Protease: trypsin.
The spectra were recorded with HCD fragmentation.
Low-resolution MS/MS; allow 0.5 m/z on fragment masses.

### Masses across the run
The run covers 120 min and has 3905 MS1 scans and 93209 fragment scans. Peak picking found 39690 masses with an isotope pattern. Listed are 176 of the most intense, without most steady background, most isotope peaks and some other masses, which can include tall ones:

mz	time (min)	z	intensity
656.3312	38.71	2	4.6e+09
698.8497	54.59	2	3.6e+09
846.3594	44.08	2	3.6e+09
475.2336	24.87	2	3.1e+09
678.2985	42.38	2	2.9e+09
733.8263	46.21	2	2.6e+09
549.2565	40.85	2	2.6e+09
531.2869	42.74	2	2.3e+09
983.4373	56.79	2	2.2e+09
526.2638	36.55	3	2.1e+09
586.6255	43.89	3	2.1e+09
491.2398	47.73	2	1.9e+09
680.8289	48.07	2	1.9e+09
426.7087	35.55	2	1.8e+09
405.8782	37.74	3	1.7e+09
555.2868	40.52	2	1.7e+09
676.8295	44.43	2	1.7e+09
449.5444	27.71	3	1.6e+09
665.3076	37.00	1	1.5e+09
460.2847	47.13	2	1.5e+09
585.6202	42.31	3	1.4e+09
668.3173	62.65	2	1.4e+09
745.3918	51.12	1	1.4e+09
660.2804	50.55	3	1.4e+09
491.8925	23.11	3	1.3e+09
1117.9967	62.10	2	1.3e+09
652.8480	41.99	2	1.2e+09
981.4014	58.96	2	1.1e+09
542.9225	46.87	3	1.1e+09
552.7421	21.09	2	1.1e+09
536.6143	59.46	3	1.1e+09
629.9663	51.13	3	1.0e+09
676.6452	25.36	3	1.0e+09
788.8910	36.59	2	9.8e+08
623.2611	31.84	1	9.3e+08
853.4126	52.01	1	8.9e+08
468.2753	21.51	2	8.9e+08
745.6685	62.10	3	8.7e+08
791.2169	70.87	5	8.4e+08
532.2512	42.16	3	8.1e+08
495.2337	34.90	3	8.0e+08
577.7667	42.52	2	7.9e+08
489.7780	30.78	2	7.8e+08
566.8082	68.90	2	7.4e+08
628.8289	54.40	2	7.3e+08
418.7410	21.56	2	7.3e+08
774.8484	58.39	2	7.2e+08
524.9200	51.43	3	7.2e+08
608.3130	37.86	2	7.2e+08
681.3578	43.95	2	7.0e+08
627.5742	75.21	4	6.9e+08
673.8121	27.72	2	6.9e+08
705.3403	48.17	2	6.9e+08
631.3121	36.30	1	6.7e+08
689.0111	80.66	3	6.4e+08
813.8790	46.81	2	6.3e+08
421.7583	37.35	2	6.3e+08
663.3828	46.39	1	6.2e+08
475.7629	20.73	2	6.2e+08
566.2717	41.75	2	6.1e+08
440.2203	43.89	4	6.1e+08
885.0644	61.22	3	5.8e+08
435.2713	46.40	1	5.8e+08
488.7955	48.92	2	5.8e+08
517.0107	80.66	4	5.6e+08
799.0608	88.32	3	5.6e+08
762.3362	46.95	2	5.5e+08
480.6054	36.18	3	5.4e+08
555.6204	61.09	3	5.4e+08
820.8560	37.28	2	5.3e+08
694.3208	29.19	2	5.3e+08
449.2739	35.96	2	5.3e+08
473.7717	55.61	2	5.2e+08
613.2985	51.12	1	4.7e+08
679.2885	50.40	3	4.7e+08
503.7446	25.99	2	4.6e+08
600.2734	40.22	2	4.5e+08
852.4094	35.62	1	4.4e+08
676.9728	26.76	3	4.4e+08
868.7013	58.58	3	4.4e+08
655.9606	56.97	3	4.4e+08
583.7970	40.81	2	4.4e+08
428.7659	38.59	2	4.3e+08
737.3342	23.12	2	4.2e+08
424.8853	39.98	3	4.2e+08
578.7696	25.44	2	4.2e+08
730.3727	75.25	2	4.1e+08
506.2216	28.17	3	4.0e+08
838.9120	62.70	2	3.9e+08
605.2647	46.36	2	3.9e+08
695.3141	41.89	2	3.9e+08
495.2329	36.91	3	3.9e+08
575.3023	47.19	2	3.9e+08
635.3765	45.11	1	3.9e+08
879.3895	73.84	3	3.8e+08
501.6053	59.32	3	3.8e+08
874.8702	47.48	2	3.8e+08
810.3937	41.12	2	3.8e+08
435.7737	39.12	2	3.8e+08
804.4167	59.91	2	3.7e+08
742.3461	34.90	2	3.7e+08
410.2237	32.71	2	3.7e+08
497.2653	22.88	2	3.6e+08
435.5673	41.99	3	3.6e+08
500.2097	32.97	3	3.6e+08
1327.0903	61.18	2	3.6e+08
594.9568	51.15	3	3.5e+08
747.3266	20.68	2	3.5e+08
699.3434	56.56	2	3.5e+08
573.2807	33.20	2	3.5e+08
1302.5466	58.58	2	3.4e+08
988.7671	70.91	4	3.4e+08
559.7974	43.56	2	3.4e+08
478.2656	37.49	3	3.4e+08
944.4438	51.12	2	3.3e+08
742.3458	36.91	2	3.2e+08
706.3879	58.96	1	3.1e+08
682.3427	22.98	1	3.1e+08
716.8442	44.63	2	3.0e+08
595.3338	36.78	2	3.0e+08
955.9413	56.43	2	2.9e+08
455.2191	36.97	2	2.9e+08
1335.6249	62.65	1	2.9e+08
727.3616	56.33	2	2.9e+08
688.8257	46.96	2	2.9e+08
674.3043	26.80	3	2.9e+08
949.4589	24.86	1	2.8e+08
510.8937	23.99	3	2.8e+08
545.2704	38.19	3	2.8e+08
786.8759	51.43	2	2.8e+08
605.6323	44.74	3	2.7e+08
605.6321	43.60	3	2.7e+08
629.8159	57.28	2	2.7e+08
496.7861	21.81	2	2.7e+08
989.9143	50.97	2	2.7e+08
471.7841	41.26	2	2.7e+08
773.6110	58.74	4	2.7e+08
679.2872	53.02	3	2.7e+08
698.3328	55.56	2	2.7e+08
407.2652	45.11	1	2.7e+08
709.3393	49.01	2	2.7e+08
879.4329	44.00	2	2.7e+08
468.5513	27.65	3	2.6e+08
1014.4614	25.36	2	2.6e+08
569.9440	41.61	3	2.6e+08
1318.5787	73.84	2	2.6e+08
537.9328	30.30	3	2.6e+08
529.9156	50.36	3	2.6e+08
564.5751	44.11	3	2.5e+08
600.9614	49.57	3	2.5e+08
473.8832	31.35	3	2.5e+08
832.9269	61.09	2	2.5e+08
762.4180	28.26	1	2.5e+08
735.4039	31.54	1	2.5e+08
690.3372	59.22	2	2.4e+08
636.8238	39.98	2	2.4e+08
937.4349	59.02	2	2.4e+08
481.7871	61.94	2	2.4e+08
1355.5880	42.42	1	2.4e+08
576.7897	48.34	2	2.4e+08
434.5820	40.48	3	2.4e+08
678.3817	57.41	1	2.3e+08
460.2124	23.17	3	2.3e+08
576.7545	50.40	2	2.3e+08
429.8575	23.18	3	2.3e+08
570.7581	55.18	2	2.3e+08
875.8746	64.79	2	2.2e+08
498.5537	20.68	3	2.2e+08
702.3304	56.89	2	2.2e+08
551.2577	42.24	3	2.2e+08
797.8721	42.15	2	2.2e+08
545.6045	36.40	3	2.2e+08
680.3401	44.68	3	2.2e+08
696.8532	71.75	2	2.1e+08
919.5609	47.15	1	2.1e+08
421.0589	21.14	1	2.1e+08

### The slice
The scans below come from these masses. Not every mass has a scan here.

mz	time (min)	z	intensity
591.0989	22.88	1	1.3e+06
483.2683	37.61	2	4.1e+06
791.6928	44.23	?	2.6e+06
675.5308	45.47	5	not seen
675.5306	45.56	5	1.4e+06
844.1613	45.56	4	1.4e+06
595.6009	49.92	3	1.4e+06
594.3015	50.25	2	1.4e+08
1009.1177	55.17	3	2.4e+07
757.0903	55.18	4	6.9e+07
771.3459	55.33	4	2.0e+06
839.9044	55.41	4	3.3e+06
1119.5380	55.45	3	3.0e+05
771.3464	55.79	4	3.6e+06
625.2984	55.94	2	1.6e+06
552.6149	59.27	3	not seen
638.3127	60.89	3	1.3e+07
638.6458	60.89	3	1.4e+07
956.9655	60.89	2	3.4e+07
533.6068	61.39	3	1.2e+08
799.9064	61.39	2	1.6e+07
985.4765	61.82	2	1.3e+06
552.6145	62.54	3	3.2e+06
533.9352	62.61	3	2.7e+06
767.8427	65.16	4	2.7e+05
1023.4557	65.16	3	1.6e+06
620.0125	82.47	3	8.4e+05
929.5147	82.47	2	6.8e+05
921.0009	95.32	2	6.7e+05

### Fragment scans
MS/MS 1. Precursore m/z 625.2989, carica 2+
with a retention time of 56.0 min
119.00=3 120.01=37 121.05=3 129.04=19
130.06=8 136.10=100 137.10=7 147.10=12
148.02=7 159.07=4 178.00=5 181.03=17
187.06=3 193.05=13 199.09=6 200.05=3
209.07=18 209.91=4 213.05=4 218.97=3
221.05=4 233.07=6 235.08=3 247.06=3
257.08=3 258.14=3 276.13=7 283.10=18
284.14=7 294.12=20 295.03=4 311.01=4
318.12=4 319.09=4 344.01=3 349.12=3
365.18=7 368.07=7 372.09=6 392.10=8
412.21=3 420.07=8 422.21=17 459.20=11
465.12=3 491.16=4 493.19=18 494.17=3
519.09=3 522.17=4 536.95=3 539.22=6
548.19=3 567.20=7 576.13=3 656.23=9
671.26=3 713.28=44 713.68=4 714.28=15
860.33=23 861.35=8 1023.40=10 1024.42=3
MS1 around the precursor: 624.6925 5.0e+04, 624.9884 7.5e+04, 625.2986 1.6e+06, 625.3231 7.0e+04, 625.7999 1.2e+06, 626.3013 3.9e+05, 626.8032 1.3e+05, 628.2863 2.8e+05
Annotated peaks: 147.10 y1 +K, 294.12 y2 +F, 365.18 y3 +A, 422.21 y4 +G, 493.19 y5 +A, 247.06 y5^2, 656.23 y6 +Y, 713.28 y7 +G, 860.33 y8 +F, 1023.40 y9 +Y, 129.04 y1-H2O, 276.13 y2-H2O, 209.07 b2-H2O, 372.09 b3-H2O, 519.09 b4-H2O, 576.13 b5-H2O, 199.09 a2, 120.01 Imm-F, 136.10 Imm-Y, 494.17 y5 M+1, 861.35 y8 M+1, 1024.42 y9 M+1
ID: EPYFGYAGAFK
Estimated probability: 99%

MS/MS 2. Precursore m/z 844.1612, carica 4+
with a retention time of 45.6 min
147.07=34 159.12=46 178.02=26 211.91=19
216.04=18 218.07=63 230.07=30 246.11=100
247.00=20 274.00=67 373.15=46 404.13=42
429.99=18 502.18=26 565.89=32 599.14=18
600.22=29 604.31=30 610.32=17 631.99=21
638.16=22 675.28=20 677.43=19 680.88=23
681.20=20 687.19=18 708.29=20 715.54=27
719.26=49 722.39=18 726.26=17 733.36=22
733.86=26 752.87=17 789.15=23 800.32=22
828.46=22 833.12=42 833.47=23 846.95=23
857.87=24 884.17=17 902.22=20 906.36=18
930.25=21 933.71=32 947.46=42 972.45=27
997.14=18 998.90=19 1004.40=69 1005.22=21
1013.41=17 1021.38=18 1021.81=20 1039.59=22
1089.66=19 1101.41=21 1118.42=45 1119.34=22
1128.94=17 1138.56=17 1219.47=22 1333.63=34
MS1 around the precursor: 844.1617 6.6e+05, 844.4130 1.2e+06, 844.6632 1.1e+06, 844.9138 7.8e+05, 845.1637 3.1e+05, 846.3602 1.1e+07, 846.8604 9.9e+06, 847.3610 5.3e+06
Annotated peaks: 147.07 y1 +K, 218.07 y2 +A, 404.13 y3 +W, 604.31 y5 +EA, 719.26 y6 +D, 833.47 y7 +N, 947.46 y8 +N, 1004.40 y9 +G, 1118.42 y10 +N, 1219.47 y11 +T, 1333.63 y12 +N, 274.00 b2 +C(+57.02)L, 373.15 b3 +V, 502.18 b4 +E, 687.19 b6 +KG, 972.45 b9 +DVA, 906.36 b16^2, 1021.38 b18^2 +TQ, 681.20 b18^3, 1128.94 b20^2 +NT, 246.11 a2, 1101.41 y10-NH3 or b10-H2O, 159.12 Imm-W, 1005.22 y9 M+1, 1119.34 y10 M+1
ID: C(+57.02)LVEKGDVAFVKHQTVTQNTNGNNDEAWAK
Estimated probability: 99%

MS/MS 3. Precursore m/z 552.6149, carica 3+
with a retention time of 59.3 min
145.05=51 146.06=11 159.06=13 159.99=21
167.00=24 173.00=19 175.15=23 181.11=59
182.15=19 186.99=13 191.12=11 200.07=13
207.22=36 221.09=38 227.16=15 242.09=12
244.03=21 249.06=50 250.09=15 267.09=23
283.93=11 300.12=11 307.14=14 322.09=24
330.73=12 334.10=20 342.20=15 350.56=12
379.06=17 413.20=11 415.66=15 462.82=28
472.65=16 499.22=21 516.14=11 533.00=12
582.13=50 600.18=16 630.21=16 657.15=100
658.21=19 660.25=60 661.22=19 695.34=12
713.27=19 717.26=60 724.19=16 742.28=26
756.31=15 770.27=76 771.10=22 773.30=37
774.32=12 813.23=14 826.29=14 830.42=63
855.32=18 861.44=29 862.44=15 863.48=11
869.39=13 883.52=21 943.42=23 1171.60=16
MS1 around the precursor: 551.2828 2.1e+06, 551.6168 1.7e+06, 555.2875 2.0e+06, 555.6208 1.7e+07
Annotated peaks: 175.15 y1 +R, 322.09 y2 +F, 516.14 y3 +H(+57.02), 630.21 y4 +N, 717.26 y5 +S, 830.42 y6 +L, 415.66 y6^2, 943.42 y7 +L, 1171.60 y9 +DL, 695.34 y11^2 +FA, 267.09 b2 +EH, 600.18 b5 +FAD, 713.27 b6 +L, 826.29 b7 +L, 499.22 y3-NH3, 249.06 b2-H2O, 582.13 b5-H2O
ID: EHFADLLLSNH(+57.02)FR
Estimated probability: 75%

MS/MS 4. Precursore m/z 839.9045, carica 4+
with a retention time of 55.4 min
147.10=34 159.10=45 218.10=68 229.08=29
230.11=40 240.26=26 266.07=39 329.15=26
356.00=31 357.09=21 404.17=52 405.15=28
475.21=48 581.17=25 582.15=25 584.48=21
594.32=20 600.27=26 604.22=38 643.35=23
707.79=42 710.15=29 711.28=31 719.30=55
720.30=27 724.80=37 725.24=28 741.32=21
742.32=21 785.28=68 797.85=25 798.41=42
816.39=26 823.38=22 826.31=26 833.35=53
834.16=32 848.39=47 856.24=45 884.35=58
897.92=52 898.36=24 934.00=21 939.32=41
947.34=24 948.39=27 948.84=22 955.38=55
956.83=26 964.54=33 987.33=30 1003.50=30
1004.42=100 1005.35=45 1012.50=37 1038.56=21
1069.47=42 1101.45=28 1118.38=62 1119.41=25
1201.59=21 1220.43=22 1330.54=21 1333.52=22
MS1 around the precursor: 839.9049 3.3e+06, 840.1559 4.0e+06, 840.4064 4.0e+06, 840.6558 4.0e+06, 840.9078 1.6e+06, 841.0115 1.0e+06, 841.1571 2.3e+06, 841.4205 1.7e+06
Relative to scan 2, this peptide measures about 17.03 Da lighter. Shared peaks include that scan's y3, y5, y6, y7, y8, y9, y10 and y12. Moved by the same mass, divided by the ion's charge: scan 2's b3 to 356.00, b9 to 955.38, b16^2 to 897.92, b18^2 to 1012.50.
Annotated peaks: 147.10 y1 +K, 218.10 y2 +A, 404.17 y3 +W, 475.21 y4 +A, 604.22 y5 +E, 719.30 y6 +D, 833.35 y7 +N, 947.34 y8 +N, 1004.42 y9 +G, 1118.38 y10 +N, 1333.52 y12 +NT, 356.00 b3 +C(+39.99)LV, 785.28 b7, 884.35 b8 +V, 955.38 b9 +A, 797.85 b14^2, 848.39 b15^2 +T, 897.92 b16^2 +V, 948.39 b17^2 +T, 1012.50 b18^2 +Q, 1069.47 b19^2 +N, 816.39 y7-NH3, 1101.45 y10-NH3, 1003.50 b18-H2O^2, 229.08 a2, 1201.59 b11 or y21^2, 159.10 Imm-W, 720.30 y6 M+1, 834.16 y7 M+1, 1005.35 y9 M+1, 1119.41 y10 M+1
ID: C(+39.99)LVEKGDVAFVKHQTVTQNTNGNNDEAWAK
Estimated probability: 70%

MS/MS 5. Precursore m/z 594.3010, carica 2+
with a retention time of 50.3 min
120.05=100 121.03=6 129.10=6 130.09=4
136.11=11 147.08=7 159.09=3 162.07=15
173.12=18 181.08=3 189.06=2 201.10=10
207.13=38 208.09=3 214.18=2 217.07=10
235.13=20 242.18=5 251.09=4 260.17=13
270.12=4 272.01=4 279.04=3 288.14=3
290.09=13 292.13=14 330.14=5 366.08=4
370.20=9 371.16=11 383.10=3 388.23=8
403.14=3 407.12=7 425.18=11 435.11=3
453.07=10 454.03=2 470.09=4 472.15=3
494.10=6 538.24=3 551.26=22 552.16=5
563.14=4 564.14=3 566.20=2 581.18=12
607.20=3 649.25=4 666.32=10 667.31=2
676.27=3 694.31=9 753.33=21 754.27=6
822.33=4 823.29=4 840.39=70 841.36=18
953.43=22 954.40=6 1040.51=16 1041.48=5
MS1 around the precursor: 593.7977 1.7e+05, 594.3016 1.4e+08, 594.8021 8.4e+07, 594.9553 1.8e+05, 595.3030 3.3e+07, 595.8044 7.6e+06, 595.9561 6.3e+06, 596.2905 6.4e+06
Annotated peaks: 147.08 y1 +K, 260.17 y2 +L, 388.23 y3 +Q, 551.26 y4 +Y, 666.32 y5 +D, 753.33 y6 +S, 840.39 y7 +S, 953.43 y8 +I, 1040.51 y9 +S, 235.13 b2 +FS, 435.11 b4 +IS, 1041.48 b9, 129.10 y1-H2O, 242.18 y2-H2O, 370.20 y3-H2O, 371.16 y3-NH3, 649.25 y5-NH3, 822.33 y7-H2O, 217.07 b2-H2O, 330.14 b3-H2O, 207.13 a2, 407.12 a4, 136.11 Imm-Y, 552.16 y4 M+1, 667.31 y5 M+1, 754.27 y6 M+1, 841.36 y7 M+1, 954.40 y8 M+1
ID: FSISSDYQLK
Estimated probability: 99%

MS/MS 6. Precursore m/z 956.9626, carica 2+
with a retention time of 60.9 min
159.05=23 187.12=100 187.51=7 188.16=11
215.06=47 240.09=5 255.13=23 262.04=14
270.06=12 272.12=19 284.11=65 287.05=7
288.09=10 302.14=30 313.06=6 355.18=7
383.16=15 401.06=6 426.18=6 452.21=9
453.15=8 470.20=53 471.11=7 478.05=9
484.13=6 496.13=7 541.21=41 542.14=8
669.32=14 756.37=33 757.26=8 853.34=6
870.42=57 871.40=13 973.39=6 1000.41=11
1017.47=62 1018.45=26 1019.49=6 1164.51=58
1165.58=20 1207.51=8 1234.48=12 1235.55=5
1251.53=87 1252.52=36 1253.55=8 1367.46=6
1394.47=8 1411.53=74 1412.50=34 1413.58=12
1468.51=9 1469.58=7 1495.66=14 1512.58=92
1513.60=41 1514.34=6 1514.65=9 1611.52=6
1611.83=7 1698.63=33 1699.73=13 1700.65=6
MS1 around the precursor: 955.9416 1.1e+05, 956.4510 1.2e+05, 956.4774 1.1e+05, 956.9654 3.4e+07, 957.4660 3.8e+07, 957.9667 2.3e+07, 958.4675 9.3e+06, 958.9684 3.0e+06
Annotated peaks: 272.12 y2 +PR, 470.20 y4 +PT, 541.21 y5 +A, 669.32 y6 +Q, 756.37 y7 +S, 870.42 y8 +N, 1017.47 y9 +F, 1164.51 y10 +F, 1251.53 y11 +S, 1411.53 y12 +C(+57.02), 1512.58 y13 +T, 1611.83 y14 +V, 1698.63 y15 +S, 215.06 b2 +TI, 302.14 b3 +S, 401.06 b4 +V, 255.13 y2-NH3, 355.18 y3-H2O, 452.21 y4-H2O, 853.34 y8-NH3, 1000.41 y9-NH3, 1234.48 y11-NH3, 1394.47 y12-NH3, 1495.66 y13-NH3, 284.11 b3-H2O, 383.16 b4-H2O, 484.13 b5-H2O, 187.12 a2, 471.11 y4 M+1, 542.14 y5 M+1, 757.26 y7 M+1, 871.40 y8 M+1, 1018.45 y9 M+1, 1165.58 y10 M+1, 1235.55 y11-NH3 M+1, 1252.52 y11 M+1, 1412.50 y12 M+1, 1513.60 y13 M+1, 1699.73 y15 M+1
ID: TISVTC(+57.02)SFFNSQAPTPR
Estimated probability: 99%

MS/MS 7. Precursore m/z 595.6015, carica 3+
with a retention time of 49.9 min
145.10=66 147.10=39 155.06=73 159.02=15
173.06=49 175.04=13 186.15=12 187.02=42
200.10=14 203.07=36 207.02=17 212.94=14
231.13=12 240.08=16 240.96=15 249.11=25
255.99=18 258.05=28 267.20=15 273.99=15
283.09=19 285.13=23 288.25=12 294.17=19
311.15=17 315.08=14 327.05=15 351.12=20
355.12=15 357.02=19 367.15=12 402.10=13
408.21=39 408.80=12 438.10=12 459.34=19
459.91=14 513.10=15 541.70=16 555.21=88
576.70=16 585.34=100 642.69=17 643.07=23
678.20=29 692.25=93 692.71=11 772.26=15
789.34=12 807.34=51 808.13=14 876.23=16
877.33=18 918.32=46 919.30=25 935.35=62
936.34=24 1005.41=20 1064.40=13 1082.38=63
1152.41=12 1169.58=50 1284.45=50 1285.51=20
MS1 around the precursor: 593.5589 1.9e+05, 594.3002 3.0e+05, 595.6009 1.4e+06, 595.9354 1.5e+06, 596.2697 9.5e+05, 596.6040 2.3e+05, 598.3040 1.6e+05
Annotated peaks: 147.10 y1 +K, 294.17 y2 +F, 351.12 y3 +G, 408.21 y4 +G, 555.21 y5 +F, 692.25 y6 +H, 807.34 y7 +D, 935.35 y8 +Q, 1082.38 y9 +F, 541.70 y9^2, 1169.58 y10 +S, 585.34 y10^2, 1284.45 y11 +D, 643.07 y11^2, 678.20 y12^2 +A, 173.06 b2 +AT, 789.34 y7-H2O, 459.34 y8-H2O^2, 1064.40 y9-H2O, 1152.41 y10-NH3, 155.06 b2-H2O, 145.10 a2, 273.99 a3, 402.10 a5, 936.34 y8 M+1, 1285.51 y11 M+1
ID: ATEGAADSFQDHFGGFK
Estimated probability: 99%

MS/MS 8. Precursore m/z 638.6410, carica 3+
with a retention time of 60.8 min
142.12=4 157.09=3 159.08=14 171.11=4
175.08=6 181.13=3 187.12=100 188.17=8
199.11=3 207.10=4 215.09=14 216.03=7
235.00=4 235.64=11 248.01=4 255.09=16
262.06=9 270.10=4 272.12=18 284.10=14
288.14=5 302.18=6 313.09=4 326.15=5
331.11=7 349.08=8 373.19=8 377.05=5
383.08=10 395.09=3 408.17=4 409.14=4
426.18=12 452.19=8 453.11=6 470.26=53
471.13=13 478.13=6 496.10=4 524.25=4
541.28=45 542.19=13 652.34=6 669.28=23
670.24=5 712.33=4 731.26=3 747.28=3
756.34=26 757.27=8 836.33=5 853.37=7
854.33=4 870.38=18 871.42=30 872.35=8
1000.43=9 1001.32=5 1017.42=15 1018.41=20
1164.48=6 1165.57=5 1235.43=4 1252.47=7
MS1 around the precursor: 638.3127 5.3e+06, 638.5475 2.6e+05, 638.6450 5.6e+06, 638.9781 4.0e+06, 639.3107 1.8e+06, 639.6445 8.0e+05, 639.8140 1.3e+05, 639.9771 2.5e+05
Against scan 6, the neutral mass is about 0.99 Da heavier. The peaks in common include that scan's b2, b3, y2, y4, y5, y6 and y7.
Annotated peaks: 175.08 y1 +R, 272.12 y2 +P, 373.19 y3 +T, 470.26 y4 +P, 235.64 y4^2, 541.28 y5 +A, 669.28 y6 +Q, 756.34 y7 +S, 871.42 y8 +N(+0.98), 1018.41 y9 +F, 1252.47 y11 +SF, 215.09 b2 +TI, 302.18 b3 +S, 870.38 b16^2, 157.09 y1-H2O, 255.09 y2-NH3, 452.19 y4-H2O, 524.25 y5-NH3, 652.34 y6-NH3, 853.37 y8-H2O, 1000.43 y9-H2O, 284.10 b3-H2O, 731.26 b7-H2O, 187.12 a2, 471.13 y4 M+1, 542.19 y5 M+1, 670.24 y6 M+1, 872.35 y8 M+1, 1001.32 y9-H2O M+1
ID: TISVTC(+57.02)SFFN(+0.98)SQAPTPR
Estimated probability: 95%

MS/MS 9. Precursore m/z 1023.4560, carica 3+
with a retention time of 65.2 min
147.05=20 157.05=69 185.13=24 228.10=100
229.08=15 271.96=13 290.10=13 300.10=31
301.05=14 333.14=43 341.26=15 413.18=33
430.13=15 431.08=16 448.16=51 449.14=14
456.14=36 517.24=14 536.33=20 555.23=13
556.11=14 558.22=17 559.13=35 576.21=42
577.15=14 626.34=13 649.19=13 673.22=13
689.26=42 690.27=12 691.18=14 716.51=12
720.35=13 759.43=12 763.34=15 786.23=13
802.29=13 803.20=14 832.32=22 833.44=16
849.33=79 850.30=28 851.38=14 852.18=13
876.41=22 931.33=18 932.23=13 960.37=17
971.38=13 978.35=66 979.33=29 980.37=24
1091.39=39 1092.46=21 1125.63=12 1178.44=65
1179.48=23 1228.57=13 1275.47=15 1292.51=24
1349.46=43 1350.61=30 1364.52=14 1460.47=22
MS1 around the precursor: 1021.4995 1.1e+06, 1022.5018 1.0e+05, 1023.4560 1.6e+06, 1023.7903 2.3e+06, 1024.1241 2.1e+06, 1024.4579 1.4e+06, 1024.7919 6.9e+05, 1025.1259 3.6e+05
Annotated peaks: 147.05 y1 +K, 333.14 y3 +GE, 448.16 y4 +D, 576.21 y5 +Q, 689.26 y6 +L, 849.33 y7 +C(+57.02), 978.35 y8 +E, 1091.39 y9 +L, 1178.44 y10 +S, 1292.51 y11 +N, 1349.46 y12 +G, 1364.52 y23^2, 971.38 y25^3 +AL, 157.05 b1 +(+43.01)-L, 228.10 b2 +A, 341.26 b3 +L, 456.14 b4 +D, 555.23 b5 +V, 626.34 b6 +A, 763.34 b7 +H, 876.41 b8 +I, 716.51 b12^2, 430.13 y4-H2O, 431.08 y4-NH3, 558.22 y5-H2O, 559.13 y5-NH3, 832.32 y7-NH3, 960.37 y8-H2O, 1275.47 y11-NH3, 449.14 y4 M+1, 577.15 y5 M+1, 690.27 y6 M+1, 850.30 y7 M+1, 979.33 y8 M+1, 1092.46 y9 M+1, 1179.48 y10 M+1, 1350.61 y12 M+1
ID: (+43.01)-LALDVAHIHEEC(+57.02)C(+57.02)QGNSLEC(+57.02)LQDGEK
Estimated probability: 85%

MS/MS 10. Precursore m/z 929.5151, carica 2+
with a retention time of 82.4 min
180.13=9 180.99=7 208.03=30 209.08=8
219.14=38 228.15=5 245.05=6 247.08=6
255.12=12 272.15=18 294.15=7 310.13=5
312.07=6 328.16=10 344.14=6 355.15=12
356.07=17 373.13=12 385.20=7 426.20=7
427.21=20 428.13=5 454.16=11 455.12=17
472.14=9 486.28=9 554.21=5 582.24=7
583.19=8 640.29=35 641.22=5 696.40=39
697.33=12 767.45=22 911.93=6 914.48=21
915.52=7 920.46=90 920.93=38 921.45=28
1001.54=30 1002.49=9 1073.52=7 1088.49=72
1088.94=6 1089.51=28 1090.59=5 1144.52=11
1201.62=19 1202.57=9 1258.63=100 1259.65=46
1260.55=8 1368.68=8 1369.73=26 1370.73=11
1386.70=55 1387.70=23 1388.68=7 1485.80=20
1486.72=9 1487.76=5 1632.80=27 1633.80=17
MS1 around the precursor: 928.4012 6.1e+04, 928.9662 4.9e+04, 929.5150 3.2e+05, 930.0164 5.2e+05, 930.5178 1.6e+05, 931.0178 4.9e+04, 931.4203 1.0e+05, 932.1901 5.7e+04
Annotated peaks: 272.15 y2 +PR, 385.20 y3 +L, 486.28 y4 +T, 696.40 y6 +PI, 767.45 y7 +A, 914.48 y8 +F, 1001.54 y9 +S, 1088.49 y10 +S, 1201.62 y11 +L, 1258.63 y12 +G, 1386.70 y13 +Q, 1485.80 y14 +V, 1632.80 y15 +F, 373.13 b3 +QPF, 472.14 b4 +V, 255.12 y2-NH3, 1368.68 y13-H2O, 1369.73 y13-NH3, 208.03 b2-H2O, 355.15 b3-H2O, 356.07 b3-NH3, 454.16 b4-H2O, 455.12 b4-NH3, 582.24 b5-H2O, 583.19 b5-NH3, 640.29 b6-NH3, 1073.52 b10-H2O, 1144.52 b11-H2O, 920.46 p-H2O^2, 641.22 b6-NH3 M+1, 697.33 y6 M+1, 915.52 y8 M+1, 1002.49 y9 M+1, 1202.57 y11 M+1, 1370.73 y13-NH3 M+1, 1387.70 y13 M+1, 1486.72 y14 M+1, 1633.80 y15 M+1
ID: QPFVQGLSSFAPITLPR
Estimated probability: 99%

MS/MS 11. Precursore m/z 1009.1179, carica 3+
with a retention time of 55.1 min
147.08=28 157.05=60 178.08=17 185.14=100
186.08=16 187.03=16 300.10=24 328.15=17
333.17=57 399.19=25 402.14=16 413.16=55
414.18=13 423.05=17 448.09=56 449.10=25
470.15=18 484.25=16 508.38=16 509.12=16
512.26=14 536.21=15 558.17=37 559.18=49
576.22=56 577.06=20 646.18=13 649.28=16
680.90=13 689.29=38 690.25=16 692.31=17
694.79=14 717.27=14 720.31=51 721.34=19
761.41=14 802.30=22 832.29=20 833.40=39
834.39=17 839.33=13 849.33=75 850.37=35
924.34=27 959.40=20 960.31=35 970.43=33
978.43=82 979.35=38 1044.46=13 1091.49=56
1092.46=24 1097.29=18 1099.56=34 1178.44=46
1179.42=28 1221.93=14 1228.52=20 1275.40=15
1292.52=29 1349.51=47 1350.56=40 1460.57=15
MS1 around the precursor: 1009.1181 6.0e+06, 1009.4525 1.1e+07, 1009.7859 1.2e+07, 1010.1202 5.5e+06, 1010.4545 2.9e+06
Against scan 9, this peptide measures about 43.01 Da lighter. Recurring here: scan 9's y5, y6, y7, y8, y9, y10, y11 and y12. Moved by the same mass: scan 9's b2 to 185.14, b4 to 413.16, b5 to 512.26, b7 to 720.31, b8 to 833.40.
Annotated peaks: 147.08 y1 +K, 333.17 y3 +GE, 448.09 y4 +D, 576.22 y5 +Q, 689.29 y6 +L, 849.33 y7 +C(+57.02), 978.43 y8 +E, 1091.49 y9 +L, 1178.44 y10 +S, 1292.52 y11 +N, 1349.51 y12 +G, 1097.29 y18^2, 1221.93 y20^2 +HI, 185.14 b2 +LA, 413.16 b4 +LD, 512.26 b5 +V, 720.31 b7 +AH, 833.40 b8 +I, 970.43 b9 +H, 1099.56 b10 +E, 1228.52 b11 +E, 694.79 b12^2 +C(+57.02), 924.34 b16^2, 558.17 y5-H2O, 832.29 y7-NH3, 1460.57 y13-NH3, 157.05 a2, 484.25 a5, 692.31 a7, 959.40 b17-NH3^2 or b17-H2O^2, 960.31 y8-H2O or b25^3, 414.18 b4 M+1, 577.06 y5 M+1, 690.25 y6 M+1, 721.34 b7 M+1, 834.39 b8 M+1, 850.37 y7 M+1, 979.35 y8 M+1, 1092.46 y9 M+1, 1179.42 y10 M+1, 1350.56 y12 M+1
ID: LALDVAHIHEEC(+57.02)C(+57.02)QGNSLEC(+57.02)LQDGEK
Estimated probability: 99%

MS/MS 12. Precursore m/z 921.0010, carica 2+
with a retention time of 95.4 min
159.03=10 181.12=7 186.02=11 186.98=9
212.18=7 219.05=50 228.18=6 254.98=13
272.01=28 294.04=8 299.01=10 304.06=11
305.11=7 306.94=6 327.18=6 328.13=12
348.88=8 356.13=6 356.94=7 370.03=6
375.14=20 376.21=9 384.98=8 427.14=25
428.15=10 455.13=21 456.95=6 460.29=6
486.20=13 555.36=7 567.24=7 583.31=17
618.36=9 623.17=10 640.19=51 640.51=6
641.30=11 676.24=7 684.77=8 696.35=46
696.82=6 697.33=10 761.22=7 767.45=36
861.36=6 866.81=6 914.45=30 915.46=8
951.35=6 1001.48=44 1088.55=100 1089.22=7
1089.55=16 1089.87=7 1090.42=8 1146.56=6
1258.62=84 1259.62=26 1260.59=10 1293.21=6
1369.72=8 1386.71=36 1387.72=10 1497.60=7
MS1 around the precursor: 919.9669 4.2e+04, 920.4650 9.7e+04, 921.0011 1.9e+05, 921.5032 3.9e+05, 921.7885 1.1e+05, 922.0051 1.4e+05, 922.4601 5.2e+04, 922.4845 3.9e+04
Compared with scan 10, the neutral mass is about 17.03 Da lighter. Recurring here: that scan's y4, y6, y7, y8, y9, y10, y12 and y13. Shifted by that mass: scan 10's b3 to 356.13, b4 to 455.13.
Annotated peaks: 272.01 y2 +PR, 384.98 y3 +L, 486.20 y4 +T, 696.35 y6 +PI, 767.45 y7 +A, 914.45 y8 +F, 1001.48 y9 +S, 1088.55 y10 +S, 1258.62 y12 +GL, 1386.71 y13 +Q, 356.13 b3 +(-17.03)-QPF, 455.13 b4 +V, 583.31 b5 +Q, 640.19 b6 +G, 254.98 y2-NH3, 1369.72 y13-NH3, 684.77 y13-H2O^2, 623.17 b6-NH3, 181.12 a2, 328.13 a3, 427.14 a4, 915.46 y8 M+1, 1259.62 y12 M+1, 1387.72 y13 M+1
ID: (-17.03)-QPFVQGLSSFAPITLPR
Estimated probability: 99%

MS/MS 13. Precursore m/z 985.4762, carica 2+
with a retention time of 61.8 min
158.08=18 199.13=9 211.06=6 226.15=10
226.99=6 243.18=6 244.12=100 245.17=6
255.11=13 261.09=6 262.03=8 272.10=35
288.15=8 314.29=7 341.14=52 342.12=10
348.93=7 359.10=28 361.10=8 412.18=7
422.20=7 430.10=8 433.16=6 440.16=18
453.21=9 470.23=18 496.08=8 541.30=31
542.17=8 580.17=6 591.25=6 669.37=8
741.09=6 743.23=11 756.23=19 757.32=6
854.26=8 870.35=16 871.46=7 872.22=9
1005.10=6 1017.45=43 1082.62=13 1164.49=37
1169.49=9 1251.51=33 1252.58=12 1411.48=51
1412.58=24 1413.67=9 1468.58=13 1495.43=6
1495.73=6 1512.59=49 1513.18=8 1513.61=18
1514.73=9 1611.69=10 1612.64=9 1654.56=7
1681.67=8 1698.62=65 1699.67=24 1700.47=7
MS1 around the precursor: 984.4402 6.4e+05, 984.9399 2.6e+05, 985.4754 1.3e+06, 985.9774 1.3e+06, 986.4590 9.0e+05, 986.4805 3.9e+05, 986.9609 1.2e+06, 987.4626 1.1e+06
Relative to scan 6, the neutral mass is about 57.03 Da heavier. The peaks in common include that scan's y8, y9, y10, y11, y12, y13, y14 and y15. Shifted by that mass: scan 6's b3 to 359.10.
Annotated peaks: 470.23 y4, 541.30 y5 +A, 669.37 y6 +Q, 756.23 y7 +S, 870.35 y8 +N, 1017.45 y9 +F, 1164.49 y10 +F, 1251.51 y11 +S, 1411.48 y12 +C(+57.02), 1512.59 y13 +T, 1611.69 y14 +V, 1698.62 y15 +S, 359.10 b3 +(+57.02)-TIS, 158.08 y1-NH3, 255.11 y2-NH3, 453.21 y4-NH3, 1495.73 y13-NH3, 341.14 b3-H2O, 440.16 b4-H2O, 244.12 a2, 430.10 a4, 272.10 y2 or b2, 757.32 y7 M+1, 871.46 y8 M+1, 1252.58 y11 M+1, 1612.64 y14 M+1, 1699.67 y15 M+1
ID: (+57.02)-TISVTC(+57.02)SFFNSQAPTPR
Estimated probability: 55%

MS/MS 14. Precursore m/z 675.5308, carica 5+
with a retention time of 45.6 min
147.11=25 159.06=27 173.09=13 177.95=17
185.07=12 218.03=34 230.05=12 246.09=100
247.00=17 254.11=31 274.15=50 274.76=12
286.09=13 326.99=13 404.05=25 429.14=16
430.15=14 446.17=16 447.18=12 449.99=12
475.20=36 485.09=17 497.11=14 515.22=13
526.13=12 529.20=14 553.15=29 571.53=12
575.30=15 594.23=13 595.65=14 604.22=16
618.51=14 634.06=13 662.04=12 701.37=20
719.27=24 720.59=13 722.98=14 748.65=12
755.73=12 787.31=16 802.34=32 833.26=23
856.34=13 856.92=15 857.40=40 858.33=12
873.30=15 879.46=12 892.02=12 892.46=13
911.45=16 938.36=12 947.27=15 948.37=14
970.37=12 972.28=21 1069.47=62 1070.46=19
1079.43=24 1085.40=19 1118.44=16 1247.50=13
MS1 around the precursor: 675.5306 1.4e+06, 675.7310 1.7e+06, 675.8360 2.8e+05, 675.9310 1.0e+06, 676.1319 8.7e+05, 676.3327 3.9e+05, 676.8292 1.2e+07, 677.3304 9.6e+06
The same neutral mass as scan 2, at another charge and at about the same time. The peaks in common include scan 2's y1, y2, y3, y5, y6, y7, y8 and y10.
Annotated peaks: 147.11 y1 +K, 218.03 y2 +A, 404.05 y3 +W, 475.20 y4 +A, 604.22 y5 +E, 719.27 y6 +D, 833.26 y7 +N, 947.27 y8 +N, 1118.44 y10 +NG, 274.15 b2 +C(+57.02)L, 802.34 b7, 972.28 b9 +VA, 857.40 b15^2, 246.09 a2, 159.06 Imm-W
ID: C(+57.02)LVEKGDVAFVKHQTVTQNTNGNNDEAWAK
Estimated probability: 90%

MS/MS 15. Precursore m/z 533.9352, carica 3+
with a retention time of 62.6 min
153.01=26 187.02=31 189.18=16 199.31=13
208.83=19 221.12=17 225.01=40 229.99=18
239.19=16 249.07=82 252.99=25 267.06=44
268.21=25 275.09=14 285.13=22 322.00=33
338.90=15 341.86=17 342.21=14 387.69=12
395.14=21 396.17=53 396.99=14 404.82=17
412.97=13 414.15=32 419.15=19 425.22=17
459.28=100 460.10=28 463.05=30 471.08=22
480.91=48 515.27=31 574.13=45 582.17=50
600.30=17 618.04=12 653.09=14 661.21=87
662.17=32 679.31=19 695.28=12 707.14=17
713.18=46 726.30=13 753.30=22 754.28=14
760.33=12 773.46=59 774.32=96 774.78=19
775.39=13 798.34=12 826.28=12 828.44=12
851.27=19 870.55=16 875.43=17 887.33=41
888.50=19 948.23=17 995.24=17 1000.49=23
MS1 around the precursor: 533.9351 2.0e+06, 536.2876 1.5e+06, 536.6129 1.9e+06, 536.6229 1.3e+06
Annotated peaks: 322.00 y2 +FR, 459.28 y3 +H, 574.13 y4 +N(+0.98), 661.21 y5 +S, 774.32 y6 +L, 387.69 y6^2, 887.33 y7 +L, 1000.49 y8 +L, 267.06 b2 +EH, 600.30 b5 +FAD, 826.28 b7 +LL, 249.07 b2-H2O, 582.17 b5-H2O, 695.28 b6-H2O, 404.82 b7-H2O^2, 396.17 y10^3 or b3-H2O, 414.15 b3 or b7^2, 713.18 b6 or b12^2, 460.10 y3 M+1, 662.17 y5 M+1, 888.50 y7 M+1
ID: EHFADLLLSN(+0.98)HFR
Estimated probability: 99%

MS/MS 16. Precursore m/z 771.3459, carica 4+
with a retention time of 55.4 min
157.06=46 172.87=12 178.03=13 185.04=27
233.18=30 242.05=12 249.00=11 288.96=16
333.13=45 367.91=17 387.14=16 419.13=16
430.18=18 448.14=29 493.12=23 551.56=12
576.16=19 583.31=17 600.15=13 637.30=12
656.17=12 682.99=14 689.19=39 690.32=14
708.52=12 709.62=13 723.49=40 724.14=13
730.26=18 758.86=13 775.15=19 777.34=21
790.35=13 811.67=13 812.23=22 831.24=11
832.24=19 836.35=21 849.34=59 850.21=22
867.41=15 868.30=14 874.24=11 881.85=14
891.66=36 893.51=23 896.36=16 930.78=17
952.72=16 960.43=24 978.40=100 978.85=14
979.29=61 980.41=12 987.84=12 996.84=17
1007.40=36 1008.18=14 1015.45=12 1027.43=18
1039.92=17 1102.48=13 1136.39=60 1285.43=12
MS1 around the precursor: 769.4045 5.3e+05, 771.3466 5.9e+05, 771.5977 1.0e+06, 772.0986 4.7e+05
Annotated peaks: 333.13 y3 +GEK, 448.14 y4 +D, 576.16 y5 +Q, 689.19 y6 +L, 849.34 y7 +C(+57.02), 978.40 y8 +E, 185.04 b2 +LA, 583.31 b6, 777.34 b7 +H(+57.02), 1027.43 b9 +IH, 723.49 b12^2 +EEC(+57.02), 867.41 b14^2 +C(+57.02)Q, 896.36 b15^2 +G, 952.72 b16^2 +N, 996.84 b17^2 +S, 832.24 y7-NH3, 730.26 y13-H2O^2, 157.06 a2, 690.32 y6 M+1, 850.21 y7 M+1
ID: LALDVAH(+57.02)IHEEC(+57.02)C(+57.02)QGNSLEC(+57.02)LQDGEK
Estimated probability: 35%
Other possibilities: LALDVAHIH(+57.02)EEC(+57.02)C(+57.02)QGNSLEC(+57.02)LQDGEK (confidence 15%); LALD(+57.02)VAHIHEEC(+57.02)C(+57.02)QGNSLEC(+57.02)LQDGEK (confidence 5%); (+57.02)-LALDVAHIHEEC(+57.02)C(+57.02)QGNSLEC(+57.02)LQDGEK (confidence 5%)
The site of the modification is ambiguous.

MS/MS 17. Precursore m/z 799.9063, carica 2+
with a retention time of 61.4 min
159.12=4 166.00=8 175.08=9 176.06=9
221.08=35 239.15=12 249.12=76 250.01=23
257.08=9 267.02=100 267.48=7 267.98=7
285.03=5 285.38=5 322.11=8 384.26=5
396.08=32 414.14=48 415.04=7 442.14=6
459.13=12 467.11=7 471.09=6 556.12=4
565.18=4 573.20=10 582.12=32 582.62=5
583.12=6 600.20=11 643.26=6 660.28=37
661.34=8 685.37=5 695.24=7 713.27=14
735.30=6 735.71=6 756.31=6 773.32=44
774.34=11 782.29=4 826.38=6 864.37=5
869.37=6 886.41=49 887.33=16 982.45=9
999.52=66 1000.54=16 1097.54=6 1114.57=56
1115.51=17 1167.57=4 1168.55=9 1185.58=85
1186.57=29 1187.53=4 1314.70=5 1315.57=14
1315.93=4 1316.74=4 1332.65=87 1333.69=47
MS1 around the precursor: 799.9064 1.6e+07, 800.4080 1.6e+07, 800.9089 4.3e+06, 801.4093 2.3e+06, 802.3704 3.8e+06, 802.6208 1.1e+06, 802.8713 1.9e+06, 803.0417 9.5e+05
Relative to scan 15, this peptide measures about 0.99 Da lighter. The peaks in common include scan 15's b2, b5, b7, y2 and y3.
Annotated peaks: 175.08 y1 +R, 322.11 y2 +F, 459.13 y3 +H, 573.20 y4 +N, 660.28 y5 +S, 773.32 y6 +L, 886.41 y7 +L, 999.52 y8 +L, 1114.57 y9 +D, 1185.58 y10 +A, 1332.65 y11 +F, 735.30 y12^2 +H, 267.02 b2 +EH, 414.14 b3 +F, 600.20 b5 +AD, 713.27 b6 +L, 826.38 b7 +L, 442.14 y3-NH3, 556.12 y4-NH3, 643.26 y5-NH3, 756.31 y6-NH3, 869.37 y7-NH3, 982.45 y8-NH3, 1097.54 y9-NH3, 1167.57 y10-H2O, 1168.55 y10-NH3, 1314.70 y11-H2O, 1315.57 y11-NH3, 249.12 b2-H2O, 396.08 b3-H2O, 467.11 b4-H2O, 582.12 b5-H2O, 695.24 b6-H2O, 239.15 a2, 685.37 a6, 415.04 b3 M+1, 661.34 y5 M+1, 774.34 y6 M+1, 887.33 y7 M+1, 1000.54 y8 M+1, 1115.51 y9 M+1, 1186.57 y10 M+1, 1333.69 y11 M+1
ID: EHFADLLLSNHFR
Estimated probability: 99%

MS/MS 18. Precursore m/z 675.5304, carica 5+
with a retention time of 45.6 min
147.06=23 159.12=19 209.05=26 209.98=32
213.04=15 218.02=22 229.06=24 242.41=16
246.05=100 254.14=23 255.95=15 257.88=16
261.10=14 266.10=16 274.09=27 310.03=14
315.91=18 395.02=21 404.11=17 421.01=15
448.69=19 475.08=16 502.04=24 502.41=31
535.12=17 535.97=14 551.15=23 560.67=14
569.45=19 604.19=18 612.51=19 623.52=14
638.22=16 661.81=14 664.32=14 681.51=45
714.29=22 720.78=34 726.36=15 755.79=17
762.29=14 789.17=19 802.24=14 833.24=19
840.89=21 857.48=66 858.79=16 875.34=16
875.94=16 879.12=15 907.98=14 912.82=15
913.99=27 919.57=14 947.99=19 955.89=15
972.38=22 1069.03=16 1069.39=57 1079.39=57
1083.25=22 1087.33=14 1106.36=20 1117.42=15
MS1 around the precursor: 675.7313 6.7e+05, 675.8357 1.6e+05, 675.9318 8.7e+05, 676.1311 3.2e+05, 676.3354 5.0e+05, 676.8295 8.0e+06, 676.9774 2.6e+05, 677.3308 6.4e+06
Same neutral mass as scan 2, in a different charge state and at about the same time. The peaks in common include scan 2's b2, b9, y1, y2, y3, y5 and y7.
Annotated peaks: 147.06 y1 +K, 218.02 y2 +A, 404.11 y3 +W, 475.08 y4 +A, 604.19 y5 +E, 833.24 y7 +ND, 274.09 b2 +C(+57.02)L, 802.24 b7, 972.38 b9 +VA, 947.99 b17-H2O^2, 1069.03 b19-H2O^2, 246.05 a2, 159.12 Imm-W
ID: C(+57.02)LVEKGDVAFVKHQTVTQNTNGNNDEAWAK
Estimated probability: 90%

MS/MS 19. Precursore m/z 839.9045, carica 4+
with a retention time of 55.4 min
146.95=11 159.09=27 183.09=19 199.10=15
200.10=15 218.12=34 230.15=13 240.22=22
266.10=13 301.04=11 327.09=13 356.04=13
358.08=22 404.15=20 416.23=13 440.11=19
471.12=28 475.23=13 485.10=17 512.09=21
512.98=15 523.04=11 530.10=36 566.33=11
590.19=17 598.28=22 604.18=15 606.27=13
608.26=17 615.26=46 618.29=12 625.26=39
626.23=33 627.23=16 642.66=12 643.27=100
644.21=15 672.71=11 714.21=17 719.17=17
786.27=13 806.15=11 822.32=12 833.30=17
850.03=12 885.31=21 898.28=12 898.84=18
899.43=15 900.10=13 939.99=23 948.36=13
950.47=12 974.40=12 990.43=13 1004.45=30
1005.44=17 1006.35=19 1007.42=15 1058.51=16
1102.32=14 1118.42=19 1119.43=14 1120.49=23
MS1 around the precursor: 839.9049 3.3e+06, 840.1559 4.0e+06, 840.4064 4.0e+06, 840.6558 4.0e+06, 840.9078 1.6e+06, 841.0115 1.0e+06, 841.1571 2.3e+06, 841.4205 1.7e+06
Compared with scan 18, the neutral mass is about 17.03 Da lighter. Recurring here: scan 18's y1, y2, y3, y4, y5 and y7.
Annotated peaks: 146.95 y1 +K, 218.12 y2 +A, 404.15 y3 +W, 475.23 y4 +A, 604.18 y5 +E, 833.30 y7 +ND, 1004.45 y9 +GN, 1118.42 y10 +N, 356.04 b3 +C(+39.99)LV, 485.10 b4 +E, 948.36 b17^2, 1120.49 b20^2 +QNT, 200.10 y2-H2O, 159.09 Imm-W, 1005.44 y9 M+1, 1119.43 y10 M+1
ID: C(+39.99)LVEKGDVAFVKHQTVTQNTNGNNDEAWAK
Estimated probability: 70%

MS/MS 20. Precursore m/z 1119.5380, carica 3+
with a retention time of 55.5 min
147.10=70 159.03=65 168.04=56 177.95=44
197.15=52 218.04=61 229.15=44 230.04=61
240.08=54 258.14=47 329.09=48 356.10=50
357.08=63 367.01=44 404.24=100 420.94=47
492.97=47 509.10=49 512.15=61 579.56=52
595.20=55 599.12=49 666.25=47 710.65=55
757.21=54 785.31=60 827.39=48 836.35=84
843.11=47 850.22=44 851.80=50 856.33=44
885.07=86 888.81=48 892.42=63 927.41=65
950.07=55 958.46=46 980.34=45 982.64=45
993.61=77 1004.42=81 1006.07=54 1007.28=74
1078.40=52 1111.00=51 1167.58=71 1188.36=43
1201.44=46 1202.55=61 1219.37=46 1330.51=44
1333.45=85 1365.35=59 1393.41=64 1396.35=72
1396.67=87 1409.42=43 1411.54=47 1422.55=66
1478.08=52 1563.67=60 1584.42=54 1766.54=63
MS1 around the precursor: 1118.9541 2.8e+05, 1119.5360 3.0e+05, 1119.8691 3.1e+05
Annotated peaks: 147.10 y1 +K, 218.04 y2 +A, 404.24 y3 +W, 1004.42 y9, 1219.37 y11 +TN, 1333.45 y12 +N, 1078.40 y19^2, 958.46 y26^3, 356.10 b3 +C(+39.99)LV, 785.31 b7, 229.15 a2, 1201.44 y21^2 or b11, 159.03 Imm-W
ID: C(+39.99)LVEKGDVAFVKHQTVTQNTNGNNDEAWAK
Estimated probability: 40%

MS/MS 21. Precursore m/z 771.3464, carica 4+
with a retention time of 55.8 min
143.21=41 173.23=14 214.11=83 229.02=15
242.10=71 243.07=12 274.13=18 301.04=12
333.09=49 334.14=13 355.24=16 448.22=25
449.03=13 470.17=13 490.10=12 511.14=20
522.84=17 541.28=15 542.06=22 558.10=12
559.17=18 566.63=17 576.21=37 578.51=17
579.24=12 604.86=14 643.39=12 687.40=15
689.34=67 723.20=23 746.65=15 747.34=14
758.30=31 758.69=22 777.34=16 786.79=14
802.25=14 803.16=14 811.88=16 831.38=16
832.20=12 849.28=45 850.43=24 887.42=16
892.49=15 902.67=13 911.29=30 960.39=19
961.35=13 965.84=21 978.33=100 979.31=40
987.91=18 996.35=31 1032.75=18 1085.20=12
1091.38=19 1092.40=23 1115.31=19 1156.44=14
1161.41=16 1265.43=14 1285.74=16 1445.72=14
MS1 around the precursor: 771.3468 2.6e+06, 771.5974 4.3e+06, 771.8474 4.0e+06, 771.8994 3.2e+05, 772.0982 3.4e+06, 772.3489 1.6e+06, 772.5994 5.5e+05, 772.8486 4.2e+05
Against scan 11, this peptide measures about 57.02 Da heavier. Shared peaks include that scan's y3, y4, y5, y6, y7, y8 and y9. Shifted by that mass, divided by the ion's charge: scan 11's b2 to 242.10, b4 to 470.17, b7 to 777.34, b10 to 1156.44, b12^2 to 723.20.
Annotated peaks: 333.09 y3 +GEK, 448.22 y4 +D, 576.21 y5 +Q, 689.34 y6 +L, 849.28 y7 +C(+57.02), 978.33 y8 +E, 1091.38 y9 +L, 242.10 b2 +(+57.02)-LA, 355.24 b3 +L, 470.17 b4 +D, 777.34 b7 +VAH, 1156.44 b10 +IHE, 643.39 b11^2 +E, 1445.72 b12 +C(+57.02), 723.20 b12^2, 996.35 b17^2, 559.17 y5-NH3, 960.39 y8-H2O, 1161.41 y10-NH3, 214.11 a2, 541.28 a5, 987.91 b17-NH3^2 or b17-H2O^2, 850.43 y7 M+1, 979.31 y8 M+1
ID: (+57.02)-LALDVAHIHEEC(+57.02)C(+57.02)QGNSLEC(+57.02)LQDGEK
Estimated probability: 70%

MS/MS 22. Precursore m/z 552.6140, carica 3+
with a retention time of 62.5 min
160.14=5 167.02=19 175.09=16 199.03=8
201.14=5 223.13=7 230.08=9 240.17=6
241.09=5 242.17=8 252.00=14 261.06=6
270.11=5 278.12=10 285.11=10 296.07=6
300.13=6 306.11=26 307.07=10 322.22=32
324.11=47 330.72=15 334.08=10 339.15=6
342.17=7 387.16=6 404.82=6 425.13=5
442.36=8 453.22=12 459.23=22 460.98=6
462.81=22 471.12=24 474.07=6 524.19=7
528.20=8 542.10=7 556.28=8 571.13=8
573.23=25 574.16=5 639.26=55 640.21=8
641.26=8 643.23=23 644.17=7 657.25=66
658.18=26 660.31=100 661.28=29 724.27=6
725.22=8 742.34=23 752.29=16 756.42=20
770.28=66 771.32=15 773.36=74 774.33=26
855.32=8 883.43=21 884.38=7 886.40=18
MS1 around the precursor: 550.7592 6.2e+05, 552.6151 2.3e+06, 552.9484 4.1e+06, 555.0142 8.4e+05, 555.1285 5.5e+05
Against scan 17, the neutral mass is about 57.02 Da heavier. Shared peaks include scan 17's y1, y2, y3, y4, y5, y6 and y7. Moved by the same mass: scan 17's b2 to 324.11, b3 to 471.12, b5 to 657.25, b6 to 770.28, b7 to 883.43.
Annotated peaks: 175.09 y1 +R, 322.22 y2 +F, 459.23 y3 +H, 230.08 y3^2, 573.23 y4 +N, 660.31 y5 +S, 330.72 y5^2, 773.36 y6 +L, 387.16 y6^2, 886.40 y7 +L, 334.08 y8^3 +L, 324.11 b2 +(+57.02)-EH, 471.12 b3 +F, 657.25 b5 +AD, 770.28 b6 +L, 883.43 b7 +L, 442.36 b7^2, 556.28 y4-NH3, 643.23 y5-NH3, 306.11 b2-H2O, 453.22 b3-H2O, 524.19 b4-H2O, 639.26 b5-H2O, 752.29 b6-H2O, 296.07 a2, 574.16 y4 M+1, 640.21 b5-H2O M+1, 644.17 y5-NH3 M+1, 658.18 b5 M+1, 661.28 y5 M+1, 771.32 b6 M+1, 774.33 y6 M+1, 884.38 b7 M+1
ID: (+57.02)-EHFADLLLSNHFR
Estimated probability: 65%
Other possibilities: EH(+57.02)FADLLLSNHFR (confidence 5%)
The site of the modification is ambiguous.

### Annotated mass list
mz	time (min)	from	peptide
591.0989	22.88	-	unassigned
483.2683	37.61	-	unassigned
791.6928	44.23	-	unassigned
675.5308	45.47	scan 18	C(+57.02)LVEKGDVAFVKHQTVTQNTNGNNDEAWAK
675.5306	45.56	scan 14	C(+57.02)LVEKGDVAFVKHQTVTQNTNGNNDEAWAK
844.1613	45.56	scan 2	C(+57.02)LVEKGDVAFVKHQTVTQNTNGNNDEAWAK
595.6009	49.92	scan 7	ATEGAADSFQDHFGGFK
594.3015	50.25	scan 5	FSISSDYQLK
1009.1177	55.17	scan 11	LALDVAHIHEEC(+57.02)C(+57.02)QGNSLEC(+57.02)LQDGEK
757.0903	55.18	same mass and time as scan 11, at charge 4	LALDVAHIHEEC(+57.02)C(+57.02)QGNSLEC(+57.02)LQDGEK
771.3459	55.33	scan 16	LALDVAH(+57.02)IHEEC(+57.02)C(+57.02)QGNSLEC(+57.02)LQDGEK (only a guess)
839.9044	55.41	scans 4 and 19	C(+39.99)LVEKGDVAFVKHQTVTQNTNGNNDEAWAK (uncertain)
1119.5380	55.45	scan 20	C(+39.99)LVEKGDVAFVKHQTVTQNTNGNNDEAWAK (only a guess)
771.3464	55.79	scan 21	(+57.02)-LALDVAHIHEEC(+57.02)C(+57.02)QGNSLEC(+57.02)LQDGEK (uncertain)
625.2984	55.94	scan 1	EPYFGYAGAFK
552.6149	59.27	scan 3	EHFADLLLSNH(+57.02)FR (uncertain)
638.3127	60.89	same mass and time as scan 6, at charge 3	TISVTC(+57.02)SFFNSQAPTPR
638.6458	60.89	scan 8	TISVTC(+57.02)SFFN(+0.98)SQAPTPR
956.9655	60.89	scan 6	TISVTC(+57.02)SFFNSQAPTPR
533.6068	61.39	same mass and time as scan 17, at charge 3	EHFADLLLSNHFR
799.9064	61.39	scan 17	EHFADLLLSNHFR
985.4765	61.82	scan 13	(+57.02)-TISVTC(+57.02)SFFNSQAPTPR (uncertain)
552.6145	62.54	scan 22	(+57.02)-EHFADLLLSNHFR (uncertain)
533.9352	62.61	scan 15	EHFADLLLSN(+0.98)HFR
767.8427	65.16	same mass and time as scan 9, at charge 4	(+43.01)-LALDVAHIHEEC(+57.02)C(+57.02)QGNSLEC(+57.02)LQDGEK
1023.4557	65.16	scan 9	(+43.01)-LALDVAHIHEEC(+57.02)C(+57.02)QGNSLEC(+57.02)LQDGEK
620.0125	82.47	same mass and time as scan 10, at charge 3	QPFVQGLSSFAPITLPR
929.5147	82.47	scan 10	QPFVQGLSSFAPITLPR
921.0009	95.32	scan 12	(-17.03)-QPFVQGLSSFAPITLPR